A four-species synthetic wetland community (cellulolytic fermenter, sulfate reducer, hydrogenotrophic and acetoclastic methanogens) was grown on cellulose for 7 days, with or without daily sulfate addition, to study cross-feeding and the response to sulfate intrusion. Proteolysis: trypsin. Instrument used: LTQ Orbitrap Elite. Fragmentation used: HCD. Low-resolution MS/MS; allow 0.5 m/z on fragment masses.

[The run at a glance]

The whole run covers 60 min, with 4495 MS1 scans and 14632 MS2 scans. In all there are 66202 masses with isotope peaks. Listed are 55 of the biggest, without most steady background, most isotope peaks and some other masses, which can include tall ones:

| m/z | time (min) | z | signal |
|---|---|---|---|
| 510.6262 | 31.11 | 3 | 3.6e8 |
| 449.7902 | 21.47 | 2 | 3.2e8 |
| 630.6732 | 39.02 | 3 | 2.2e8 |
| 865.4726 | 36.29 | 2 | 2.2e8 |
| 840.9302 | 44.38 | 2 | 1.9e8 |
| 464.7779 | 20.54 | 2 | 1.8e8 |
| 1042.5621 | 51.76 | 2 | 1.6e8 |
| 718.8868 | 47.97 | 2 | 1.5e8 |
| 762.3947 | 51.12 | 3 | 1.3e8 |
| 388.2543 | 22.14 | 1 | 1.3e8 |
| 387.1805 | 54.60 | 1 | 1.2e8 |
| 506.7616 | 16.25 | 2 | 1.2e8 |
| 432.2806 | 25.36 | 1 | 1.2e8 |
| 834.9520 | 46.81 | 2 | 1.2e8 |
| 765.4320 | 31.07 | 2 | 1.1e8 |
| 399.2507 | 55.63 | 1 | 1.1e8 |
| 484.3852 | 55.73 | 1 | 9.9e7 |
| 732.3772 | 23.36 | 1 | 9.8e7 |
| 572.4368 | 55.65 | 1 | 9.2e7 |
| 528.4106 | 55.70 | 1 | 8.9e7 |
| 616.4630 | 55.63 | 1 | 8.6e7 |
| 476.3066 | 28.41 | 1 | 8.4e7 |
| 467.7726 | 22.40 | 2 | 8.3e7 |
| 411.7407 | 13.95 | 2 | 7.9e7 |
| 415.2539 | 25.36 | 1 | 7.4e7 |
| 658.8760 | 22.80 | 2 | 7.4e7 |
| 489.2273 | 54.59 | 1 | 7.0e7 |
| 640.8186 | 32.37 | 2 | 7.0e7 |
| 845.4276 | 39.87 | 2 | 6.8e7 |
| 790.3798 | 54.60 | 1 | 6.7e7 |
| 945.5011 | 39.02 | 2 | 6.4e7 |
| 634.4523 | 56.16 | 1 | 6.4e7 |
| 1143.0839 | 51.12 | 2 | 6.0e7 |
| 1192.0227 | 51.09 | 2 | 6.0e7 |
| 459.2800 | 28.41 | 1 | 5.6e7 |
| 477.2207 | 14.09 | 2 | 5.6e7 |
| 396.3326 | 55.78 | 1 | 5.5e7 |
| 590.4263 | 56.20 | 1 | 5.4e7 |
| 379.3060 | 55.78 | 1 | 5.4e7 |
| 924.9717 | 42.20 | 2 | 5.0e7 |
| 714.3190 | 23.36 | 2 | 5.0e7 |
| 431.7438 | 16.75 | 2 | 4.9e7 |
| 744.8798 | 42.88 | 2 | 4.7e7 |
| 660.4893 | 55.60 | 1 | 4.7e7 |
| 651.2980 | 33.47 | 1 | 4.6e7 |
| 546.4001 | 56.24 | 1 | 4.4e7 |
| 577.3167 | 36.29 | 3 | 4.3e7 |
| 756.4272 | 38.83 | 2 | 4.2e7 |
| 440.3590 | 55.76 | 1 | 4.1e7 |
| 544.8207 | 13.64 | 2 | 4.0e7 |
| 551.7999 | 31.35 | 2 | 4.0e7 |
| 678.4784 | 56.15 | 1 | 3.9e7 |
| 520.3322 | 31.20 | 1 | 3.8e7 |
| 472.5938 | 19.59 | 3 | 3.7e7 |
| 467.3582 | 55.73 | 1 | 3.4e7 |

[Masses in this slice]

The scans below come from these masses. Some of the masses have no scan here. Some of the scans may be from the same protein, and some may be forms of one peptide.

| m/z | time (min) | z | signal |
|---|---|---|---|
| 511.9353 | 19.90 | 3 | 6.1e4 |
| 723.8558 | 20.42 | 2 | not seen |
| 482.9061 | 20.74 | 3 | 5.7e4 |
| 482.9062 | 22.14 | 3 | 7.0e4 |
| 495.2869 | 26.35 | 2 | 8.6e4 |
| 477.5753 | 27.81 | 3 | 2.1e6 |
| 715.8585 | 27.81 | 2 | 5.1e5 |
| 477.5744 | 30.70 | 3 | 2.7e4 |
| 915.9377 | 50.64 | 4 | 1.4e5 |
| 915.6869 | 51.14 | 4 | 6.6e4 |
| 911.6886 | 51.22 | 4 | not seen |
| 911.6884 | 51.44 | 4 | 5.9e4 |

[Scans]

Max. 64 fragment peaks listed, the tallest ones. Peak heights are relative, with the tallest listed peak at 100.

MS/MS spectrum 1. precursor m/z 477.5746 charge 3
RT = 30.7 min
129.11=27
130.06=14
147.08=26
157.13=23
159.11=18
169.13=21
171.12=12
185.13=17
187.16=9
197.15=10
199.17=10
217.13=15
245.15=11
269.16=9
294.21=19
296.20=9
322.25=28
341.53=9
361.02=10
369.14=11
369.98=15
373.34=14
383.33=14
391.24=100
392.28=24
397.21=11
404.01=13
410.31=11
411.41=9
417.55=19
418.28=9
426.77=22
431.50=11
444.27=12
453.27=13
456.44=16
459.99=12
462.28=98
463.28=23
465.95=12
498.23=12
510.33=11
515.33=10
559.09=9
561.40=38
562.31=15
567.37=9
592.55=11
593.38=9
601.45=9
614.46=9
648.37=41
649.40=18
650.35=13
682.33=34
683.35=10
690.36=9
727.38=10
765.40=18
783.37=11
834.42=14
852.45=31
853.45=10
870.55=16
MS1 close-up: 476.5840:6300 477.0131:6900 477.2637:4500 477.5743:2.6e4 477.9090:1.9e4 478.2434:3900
Top candidate: ALHMGGDTSVAPFK
Estimated confidence: 0.99
Other possibilities: none
Assignments: 129.11 -> y1-H2O, 147.08 -> y1, 157.13 -> a2, 185.13 -> b2, 294.21 -> y2, 322.25 -> b3, 391.24 -> y3, 444.27 -> y4-H2O, 453.27 -> b4, 462.28 -> y4, 463.28 -> y4 iso1, 510.33 -> b5, 561.40 -> y5, 562.31 -> y5 iso1, 567.37 -> b6, 648.37 -> y6, 649.40 -> y6 iso1, 682.33 -> b7, 683.35 -> b7 iso1, 765.40 -> b8-H2O, 783.37 -> b8

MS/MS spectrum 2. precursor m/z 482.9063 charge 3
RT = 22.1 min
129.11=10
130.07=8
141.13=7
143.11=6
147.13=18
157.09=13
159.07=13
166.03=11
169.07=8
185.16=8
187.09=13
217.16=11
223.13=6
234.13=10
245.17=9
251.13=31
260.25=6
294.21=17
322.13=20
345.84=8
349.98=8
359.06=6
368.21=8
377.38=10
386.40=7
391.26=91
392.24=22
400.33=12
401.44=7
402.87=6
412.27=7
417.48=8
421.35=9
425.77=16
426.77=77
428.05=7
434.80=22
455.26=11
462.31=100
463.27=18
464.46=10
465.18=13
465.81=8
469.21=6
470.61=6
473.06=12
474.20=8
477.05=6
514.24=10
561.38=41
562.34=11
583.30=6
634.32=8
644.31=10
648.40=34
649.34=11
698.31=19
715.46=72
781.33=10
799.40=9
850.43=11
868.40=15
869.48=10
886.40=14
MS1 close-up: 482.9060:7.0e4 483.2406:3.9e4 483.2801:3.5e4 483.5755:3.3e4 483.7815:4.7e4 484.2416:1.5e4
Compared with scan 1, the neutral mass is about 16.00 Da heavier. Shared peaks include that scan's b2, b3, y1, y2, y3, y4, y5 and y6. Shifted by that mass: scan 1's b4 to 469.21, b6 to 583.30, b7 to 698.31, b8 to 799.40.
Top candidate: ALHM[Oxidation]GGDTSVAPFK
Estimated confidence: 0.99
Other possibilities: none
Assignments: 129.11 -> y1-H2O, 147.13 -> y1, 157.09 -> a2, 185.16 -> b2, 294.21 -> y2, 322.13 -> b3, 391.26 -> y3, 392.24 -> y3 iso1, 400.33 -> b8++, 434.80 -> b9-H2O++, 462.31 -> y4, 463.27 -> y4 iso1, 469.21 -> b4, 477.05 -> precursor-H2O+++, 561.38 -> y5, 562.34 -> y5 iso1, 583.30 -> b6, 648.40 -> y6, 649.34 -> y6 iso1, 698.31 -> b7, 781.33 -> b8-H2O, 799.40 -> b8, 868.40 -> b9-H2O, 869.48 -> b9-H2O iso1, 886.40 -> b9

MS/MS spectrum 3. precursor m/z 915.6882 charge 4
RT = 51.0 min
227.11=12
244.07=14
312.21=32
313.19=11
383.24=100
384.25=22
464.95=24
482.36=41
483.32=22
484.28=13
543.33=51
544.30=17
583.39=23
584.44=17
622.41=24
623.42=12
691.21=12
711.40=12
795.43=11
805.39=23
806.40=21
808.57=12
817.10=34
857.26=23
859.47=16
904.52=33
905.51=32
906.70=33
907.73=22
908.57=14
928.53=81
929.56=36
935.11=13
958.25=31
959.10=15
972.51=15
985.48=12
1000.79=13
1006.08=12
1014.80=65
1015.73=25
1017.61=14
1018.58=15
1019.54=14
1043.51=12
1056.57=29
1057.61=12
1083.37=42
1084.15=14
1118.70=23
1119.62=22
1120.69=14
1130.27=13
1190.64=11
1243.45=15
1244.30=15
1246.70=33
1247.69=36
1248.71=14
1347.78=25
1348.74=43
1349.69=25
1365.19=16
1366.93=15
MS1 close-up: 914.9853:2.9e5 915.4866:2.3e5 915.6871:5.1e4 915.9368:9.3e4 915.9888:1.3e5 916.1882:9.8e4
Top candidate: ALHM[Oxidation]GGDTSVAPFKDGSLNIPESGNGYPDILDEAR
Estimated confidence: 0.90
Other possibilities: none
Assignments: 464.95 -> y8++, 583.39 -> b6, 817.10 -> y15++, 857.26 -> b26+++, 928.53 -> y8, 929.56 -> y8 iso1, 958.25 -> b19++, 985.48 -> b10, 1014.80 -> b20++, 1056.57 -> b11, 1057.61 -> b11 iso1, 1118.70 -> b22-H2O++, 1190.64 -> b24-H2O++, 1247.69 -> b25-H2O++, 1366.93 -> b27++

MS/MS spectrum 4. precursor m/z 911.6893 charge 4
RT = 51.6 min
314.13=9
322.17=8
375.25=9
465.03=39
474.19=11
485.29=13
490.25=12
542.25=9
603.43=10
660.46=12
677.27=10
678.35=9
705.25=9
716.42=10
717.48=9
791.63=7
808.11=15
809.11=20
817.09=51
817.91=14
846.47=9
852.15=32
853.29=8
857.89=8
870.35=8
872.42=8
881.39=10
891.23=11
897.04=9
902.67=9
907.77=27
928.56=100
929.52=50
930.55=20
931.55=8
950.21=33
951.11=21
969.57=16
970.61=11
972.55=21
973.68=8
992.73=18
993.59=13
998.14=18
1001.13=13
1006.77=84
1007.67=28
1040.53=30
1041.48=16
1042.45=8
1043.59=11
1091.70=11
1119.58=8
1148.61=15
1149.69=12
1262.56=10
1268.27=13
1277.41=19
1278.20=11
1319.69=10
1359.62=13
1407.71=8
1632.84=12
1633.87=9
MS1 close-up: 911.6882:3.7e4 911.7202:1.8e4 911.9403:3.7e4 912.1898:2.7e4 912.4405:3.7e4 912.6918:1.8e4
Compared with scan 3, this peptide measures about 16.00 Da lighter. The peaks in common include that scan's y8, y8++ and y15++. Shifted by that mass, divided by the ion's charge: that scan's b10 to 969.57, b11 to 1040.53, b19++ to 950.21, b20++ to 1006.77, b26+++ to 852.15.
Top candidate: ALHMGGDTSVAPFKDGSLNIPESGNGYPDILDEAR
Estimated confidence: 0.99
Other possibilities: none
Assignments: 322.17 -> b3, 375.25 -> y3, 465.03 -> y8++, 485.29 -> b10++, 490.25 -> y4, 603.43 -> y5, 660.46 -> y12++, 716.42 -> y6, 817.09 -> y15++, 852.15 -> b26+++, 870.35 -> b9, 928.56 -> y8, 929.52 -> y8 iso1, 950.21 -> b19++, 969.57 -> b10, 970.61 -> b10 iso1, 1006.77 -> b20++, 1040.53 -> b11, 1041.48 -> b11 iso1, 1091.70 -> y9, 1119.58 -> b22++ or b12-H2O, 1148.61 -> y10, 1149.69 -> y10 iso1, 1262.56 -> y11, 1268.27 -> b26-H2O++, 1277.41 -> b26++, 1319.69 -> y12, 1632.84 -> y15, 1633.87 -> y15 iso1

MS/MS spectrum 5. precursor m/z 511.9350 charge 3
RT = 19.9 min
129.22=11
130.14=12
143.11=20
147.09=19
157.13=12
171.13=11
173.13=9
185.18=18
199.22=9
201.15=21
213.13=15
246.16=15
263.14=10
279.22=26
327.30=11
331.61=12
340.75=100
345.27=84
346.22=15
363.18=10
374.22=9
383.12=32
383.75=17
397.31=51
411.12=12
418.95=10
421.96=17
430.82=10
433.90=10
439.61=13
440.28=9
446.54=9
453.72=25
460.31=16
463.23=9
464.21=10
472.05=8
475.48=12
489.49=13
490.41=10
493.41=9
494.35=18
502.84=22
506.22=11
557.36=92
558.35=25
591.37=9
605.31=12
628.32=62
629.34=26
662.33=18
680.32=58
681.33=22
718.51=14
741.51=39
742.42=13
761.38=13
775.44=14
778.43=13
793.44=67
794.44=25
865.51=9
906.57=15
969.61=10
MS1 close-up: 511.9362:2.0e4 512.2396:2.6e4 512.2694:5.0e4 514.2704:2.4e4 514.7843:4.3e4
Top candidate: PAGHTTDILAPDPTK
Estimated confidence: 0.99
Other possibilities: none
Assignments: 130.14 -> y1-NH3, 147.09 -> y1, 279.22 -> y5++, 327.30 -> y3-H2O, 340.75 -> b7++, 345.27 -> y3, 363.18 -> b4, 397.31 -> b8++, 453.72 -> b9++, 460.31 -> y4, 464.21 -> b5, 489.49 -> b10++, 506.22 -> precursor-H2O+++, 557.36 -> y5, 558.35 -> y5 iso1, 628.32 -> y6, 629.34 -> y6 iso1, 662.33 -> b7-H2O, 680.32 -> b7, 681.33 -> b7 iso1, 741.51 -> y7, 742.42 -> y7 iso1, 775.44 -> b8-H2O, 793.44 -> b8, 794.44 -> b8 iso1, 906.57 -> b9, 969.61 -> y9

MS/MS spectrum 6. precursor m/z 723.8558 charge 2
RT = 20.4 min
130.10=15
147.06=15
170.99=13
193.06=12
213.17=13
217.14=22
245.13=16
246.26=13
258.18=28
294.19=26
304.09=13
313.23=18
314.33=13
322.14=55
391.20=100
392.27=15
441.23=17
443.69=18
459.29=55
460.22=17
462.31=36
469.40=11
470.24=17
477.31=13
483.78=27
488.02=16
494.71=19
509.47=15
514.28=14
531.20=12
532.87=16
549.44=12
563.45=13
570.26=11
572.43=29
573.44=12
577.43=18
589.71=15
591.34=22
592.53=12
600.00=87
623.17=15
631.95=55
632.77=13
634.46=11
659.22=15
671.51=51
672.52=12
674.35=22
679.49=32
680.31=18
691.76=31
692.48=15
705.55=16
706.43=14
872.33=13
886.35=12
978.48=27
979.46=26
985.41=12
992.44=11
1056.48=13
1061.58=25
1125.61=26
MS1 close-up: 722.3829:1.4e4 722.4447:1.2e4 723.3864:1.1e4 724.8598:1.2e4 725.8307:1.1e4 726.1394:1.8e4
Same neutral mass as scan 2, in a different charge state, but 2 min earlier. Shared peaks include that scan's b3, b9, y1, y3 and y4.
Top candidate: ALHM[Oxidation]GGDTSVAPFK
Estimated confidence: 0.99
Other possibilities: none
Assignments: 130.10 -> y1-NH3, 147.06 -> y1, 294.19 -> y2 or a3, 304.09 -> b3-H2O, 322.14 -> b3, 391.20 -> y3, 392.27 -> y3 iso1, 441.23 -> a4, 462.31 -> y4, 563.45 -> y11++, 631.95 -> y12++, 679.49 -> y13-H2O++, 886.35 -> b9, 978.48 -> y10, 985.41 -> b10, 1056.48 -> b11, 1125.61 -> y11

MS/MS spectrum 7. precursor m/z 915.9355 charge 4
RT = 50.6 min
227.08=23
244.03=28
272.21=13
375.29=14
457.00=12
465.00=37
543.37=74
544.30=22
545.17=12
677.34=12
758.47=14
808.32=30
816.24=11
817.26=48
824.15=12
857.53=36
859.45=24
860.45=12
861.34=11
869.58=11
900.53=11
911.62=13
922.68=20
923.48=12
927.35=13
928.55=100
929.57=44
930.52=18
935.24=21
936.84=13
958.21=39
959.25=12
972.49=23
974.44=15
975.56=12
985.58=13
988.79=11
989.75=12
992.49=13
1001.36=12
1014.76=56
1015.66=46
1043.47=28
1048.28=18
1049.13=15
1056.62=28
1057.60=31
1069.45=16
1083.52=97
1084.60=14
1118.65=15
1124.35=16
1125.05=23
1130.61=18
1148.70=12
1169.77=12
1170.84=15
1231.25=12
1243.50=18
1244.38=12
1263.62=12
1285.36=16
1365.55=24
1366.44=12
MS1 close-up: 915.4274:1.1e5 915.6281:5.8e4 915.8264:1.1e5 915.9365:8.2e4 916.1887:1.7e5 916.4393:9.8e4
Compared with scan 3, this peptide measures about 0.99 Da heavier. Recurring here: that scan's b10, b11, b19++, b20++, b26+++, y8, y8++ and y15++.
Top candidate: ALHM[Oxidation]GGDTSVAPFKDGSLNIPESGN[Deamidated]GYPDILDEAR
Estimated confidence: 0.65
Other possibilities: ALHM[Oxidation]GGDTSVAPFKDGSLNIPESGNGYPDILDEAR at M+1 (0.15); something unlisted (0.20)
A deamidated peptide is hard to tell from a heavier isotope of the unmodified one.
Assignments, assuming the first: 375.29 -> y3, 465.00 -> y8++, 817.26 -> y15++, 857.53 -> b26+++, 928.55 -> y8, 929.57 -> y8 iso1, 958.21 -> b19++, 985.58 -> b10, 988.79 -> y28+++, 1014.76 -> b20++, 1056.62 -> b11, 1118.65 -> b22-H2O++, 1130.61 -> y10-H2O, 1148.70 -> y10, 1263.62 -> y11

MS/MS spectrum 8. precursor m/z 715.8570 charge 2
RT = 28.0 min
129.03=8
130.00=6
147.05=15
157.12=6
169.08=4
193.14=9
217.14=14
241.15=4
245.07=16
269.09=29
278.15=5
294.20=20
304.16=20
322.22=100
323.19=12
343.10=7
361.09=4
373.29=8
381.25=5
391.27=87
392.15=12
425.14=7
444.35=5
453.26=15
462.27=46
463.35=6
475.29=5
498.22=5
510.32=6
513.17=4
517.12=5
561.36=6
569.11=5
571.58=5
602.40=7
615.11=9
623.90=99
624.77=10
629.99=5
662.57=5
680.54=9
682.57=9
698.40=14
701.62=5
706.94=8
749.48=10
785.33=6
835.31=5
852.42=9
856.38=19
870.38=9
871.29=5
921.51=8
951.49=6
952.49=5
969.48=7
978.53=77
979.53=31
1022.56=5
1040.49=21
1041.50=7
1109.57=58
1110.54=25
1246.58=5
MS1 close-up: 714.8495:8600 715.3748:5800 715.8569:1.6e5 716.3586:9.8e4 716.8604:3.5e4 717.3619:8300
Same neutral mass as scan 1, at another charge, but 3 min earlier. Shared peaks include that scan's b3, b4, b5, y1, y3, y4 and y5.
Top candidate: ALHMGGDTSVAPFK
Estimated confidence: 0.99
Other possibilities: none
Assignments: 129.03 -> y1-H2O, 147.05 -> y1, 157.12 -> a2, 294.20 -> y2 or a3, 304.16 -> b3-H2O, 322.22 -> b3, 373.29 -> y3-H2O, 391.27 -> y3, 392.15 -> y3 iso1, 444.35 -> y4-H2O, 453.26 -> b4, 462.27 -> y4, 463.35 -> y4 iso1, 510.32 -> b5, 561.36 -> y5, 623.90 -> y12++, 680.54 -> y13++, 706.94 -> precursor-H2O++, 749.48 -> y7, 852.42 -> b9-H2O, 870.38 -> b9, 871.29 -> b9 iso1, 921.51 -> y9, 951.49 -> b10-H2O, 969.48 -> b10, 978.53 -> y10, 979.53 -> y10 iso1, 1022.56 -> b11-H2O, 1040.49 -> b11, 1041.50 -> b11 iso1, 1109.57 -> y11, 1110.54 -> y11 iso1, 1246.58 -> y12

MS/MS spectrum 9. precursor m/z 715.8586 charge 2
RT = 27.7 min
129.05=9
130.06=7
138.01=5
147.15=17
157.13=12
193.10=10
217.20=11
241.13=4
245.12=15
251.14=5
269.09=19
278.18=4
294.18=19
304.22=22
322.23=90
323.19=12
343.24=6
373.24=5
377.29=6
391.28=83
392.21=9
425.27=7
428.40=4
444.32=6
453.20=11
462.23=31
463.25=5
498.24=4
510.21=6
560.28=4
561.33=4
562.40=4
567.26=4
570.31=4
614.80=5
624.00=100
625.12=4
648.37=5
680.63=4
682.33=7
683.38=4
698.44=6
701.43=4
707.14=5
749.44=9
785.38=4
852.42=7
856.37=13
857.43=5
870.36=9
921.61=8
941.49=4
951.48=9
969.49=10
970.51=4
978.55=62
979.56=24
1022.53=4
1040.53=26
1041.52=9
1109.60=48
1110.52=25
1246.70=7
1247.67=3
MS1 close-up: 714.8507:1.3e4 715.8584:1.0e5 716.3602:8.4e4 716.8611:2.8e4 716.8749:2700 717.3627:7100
Same neutral mass as scan 1, at another charge, but 3 min earlier. Shared peaks include scan 1's b5, b6, b7, y1, y3, y4, y5 and y6.
Top candidate: ALHMGGDTSVAPFK
Estimated confidence: 0.99
Other possibilities: none
Assignments: 129.05 -> y1-H2O, 147.15 -> y1, 157.13 -> a2, 294.18 -> y2 or a3, 304.22 -> b3-H2O, 322.23 -> b3, 373.24 -> y3-H2O, 391.28 -> y3, 392.21 -> y3 iso1, 425.27 -> a4, 444.32 -> y4-H2O, 453.20 -> b4, 462.23 -> y4, 463.25 -> y4 iso1, 510.21 -> b5, 561.33 -> y5, 567.26 -> b6, 624.00 -> y12++, 648.37 -> y6, 682.33 -> b7, 683.38 -> b7 iso1, 749.44 -> y7, 852.42 -> b9-H2O, 870.36 -> b9, 921.61 -> y9, 941.49 -> a10, 951.48 -> b10-H2O, 969.49 -> b10, 970.51 -> b10 iso1, 978.55 -> y10, 979.56 -> y10 iso1, 1022.53 -> b11-H2O, 1040.53 -> b11, 1041.52 -> b11 iso1, 1109.60 -> y11, 1110.52 -> y11 iso1, 1246.70 -> y12, 1247.67 -> y12 iso1

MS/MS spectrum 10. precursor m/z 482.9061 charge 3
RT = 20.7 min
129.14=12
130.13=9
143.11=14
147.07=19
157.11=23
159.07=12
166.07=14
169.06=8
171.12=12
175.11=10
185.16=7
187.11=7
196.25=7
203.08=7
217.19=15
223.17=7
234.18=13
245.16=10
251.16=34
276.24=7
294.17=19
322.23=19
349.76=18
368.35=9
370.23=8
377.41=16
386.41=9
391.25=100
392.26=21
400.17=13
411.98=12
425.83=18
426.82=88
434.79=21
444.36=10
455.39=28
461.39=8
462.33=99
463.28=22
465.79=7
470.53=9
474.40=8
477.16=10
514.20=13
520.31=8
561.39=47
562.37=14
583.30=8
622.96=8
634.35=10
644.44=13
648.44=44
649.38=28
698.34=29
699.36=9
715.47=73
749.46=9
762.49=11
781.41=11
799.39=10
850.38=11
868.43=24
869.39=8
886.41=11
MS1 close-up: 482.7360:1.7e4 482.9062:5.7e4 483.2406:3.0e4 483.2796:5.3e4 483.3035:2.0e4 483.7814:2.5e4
Same neutral mass as scan 6, in a different charge state and at about the same time. The peaks in common include that scan's b3, b9, y1, y3 and y4.
Top candidate: ALHM[Oxidation]GGDTSVAPFK
Estimated confidence: 0.99
Other possibilities: none
Assignments: 129.14 -> y1-H2O, 147.07 -> y1, 157.11 -> a2, 185.16 -> b2, 196.25 -> y3++, 276.24 -> y2-H2O, 294.17 -> y2, 322.23 -> b3, 349.76 -> b7++, 391.25 -> y3, 392.26 -> y3 iso1, 400.17 -> b8++, 434.79 -> b9-H2O++, 461.39 -> y9++, 462.33 -> y4, 463.28 -> y4 iso1, 477.16 -> precursor-H2O+++, 561.39 -> y5, 562.37 -> y5 iso1, 583.30 -> b6, 648.44 -> y6, 698.34 -> b7, 699.36 -> b7 iso1, 749.46 -> y7, 781.41 -> b8-H2O, 799.39 -> b8, 868.43 -> b9-H2O, 869.39 -> b9-H2O iso1, 886.41 -> b9

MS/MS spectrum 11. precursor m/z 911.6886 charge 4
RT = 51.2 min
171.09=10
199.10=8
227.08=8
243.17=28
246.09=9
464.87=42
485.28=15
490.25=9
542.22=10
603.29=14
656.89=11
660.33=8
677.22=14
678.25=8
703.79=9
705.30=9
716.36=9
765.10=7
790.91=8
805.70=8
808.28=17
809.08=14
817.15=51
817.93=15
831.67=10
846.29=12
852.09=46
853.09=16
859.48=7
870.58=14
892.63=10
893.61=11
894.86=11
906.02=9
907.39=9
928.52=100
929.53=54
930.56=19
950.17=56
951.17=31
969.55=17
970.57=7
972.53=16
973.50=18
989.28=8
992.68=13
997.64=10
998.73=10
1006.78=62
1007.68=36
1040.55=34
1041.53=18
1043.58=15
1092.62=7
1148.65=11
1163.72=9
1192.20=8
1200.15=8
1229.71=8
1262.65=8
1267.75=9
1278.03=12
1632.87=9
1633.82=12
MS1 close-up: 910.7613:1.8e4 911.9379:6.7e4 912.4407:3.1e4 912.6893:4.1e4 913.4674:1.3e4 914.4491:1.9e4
The same precursor as scan 4 and at about the same time. The peaks in common include that scan's y6, y8, y8++, y10, y11, y12++, y15 and y15++.
Top candidate: ALHMGGDTSVAPFKDGSLNIPESGNGYPDILDEAR
Estimated confidence: 0.99
Other possibilities: none
Assignments: 227.08 -> b4++, 246.09 -> y2 or y4++, 464.87 -> y8++, 485.28 -> b10++, 490.25 -> y4, 603.29 -> y5, 660.33 -> y12++, 703.79 -> b21+++ or y13++, 716.36 -> y6, 817.15 -> y15++, 852.09 -> b26+++, 870.58 -> b9, 907.39 -> precursor-H2O++++, 928.52 -> y8, 929.53 -> y8 iso1, 950.17 -> b19++, 969.55 -> b10, 970.57 -> b10 iso1, 997.64 -> b20-H2O++, 1006.78 -> b20++, 1040.55 -> b11, 1041.53 -> b11 iso1, 1148.65 -> y10, 1262.65 -> y11, 1632.87 -> y15, 1633.82 -> y15 iso1

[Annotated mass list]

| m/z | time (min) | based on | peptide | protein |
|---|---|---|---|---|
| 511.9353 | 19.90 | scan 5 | PAGHTTDILAPDPTK | Glucanase (B8I7V4) |
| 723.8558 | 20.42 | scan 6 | ALHM[Oxidation]GGDTSVAPFK | Glucanase (B8I7V4) |
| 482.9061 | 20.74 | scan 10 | ALHM[Oxidation]GGDTSVAPFK | Glucanase (B8I7V4) |
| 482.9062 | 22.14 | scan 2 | ALHM[Oxidation]GGDTSVAPFK | Glucanase (B8I7V4) |
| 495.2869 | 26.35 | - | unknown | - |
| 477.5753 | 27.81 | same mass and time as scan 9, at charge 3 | ALHMGGDTSVAPFK | Glucanase (B8I7V4) |
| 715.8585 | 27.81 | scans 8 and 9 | ALHMGGDTSVAPFK | Glucanase (B8I7V4) |
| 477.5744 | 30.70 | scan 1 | ALHMGGDTSVAPFK | Glucanase (B8I7V4) |
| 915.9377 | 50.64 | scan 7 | ALHM[Oxidation]GGDTSVAPFKDGSLNIPESGN[Deamidated]GYPDILDEAR (uncertain) | Glucanase (B8I7V4), if the peptide is right |
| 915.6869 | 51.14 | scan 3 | ALHM[Oxidation]GGDTSVAPFKDGSLNIPESGNGYPDILDEAR | Glucanase (B8I7V4) |
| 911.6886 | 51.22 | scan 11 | ALHMGGDTSVAPFKDGSLNIPESGNGYPDILDEAR | Glucanase (B8I7V4) |
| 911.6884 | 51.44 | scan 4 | ALHMGGDTSVAPFKDGSLNIPESGNGYPDILDEAR | Glucanase (B8I7V4) |

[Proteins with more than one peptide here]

- Scans 1, 2, 3, 4, 5, 6, 8, 9, 10 and 11: 3 peptides of Glucanase (Ccel_0732, B8I7V4). These scans cover residues 345-359 and 400-434 of its 885 residues. Scan 7 may belong here too.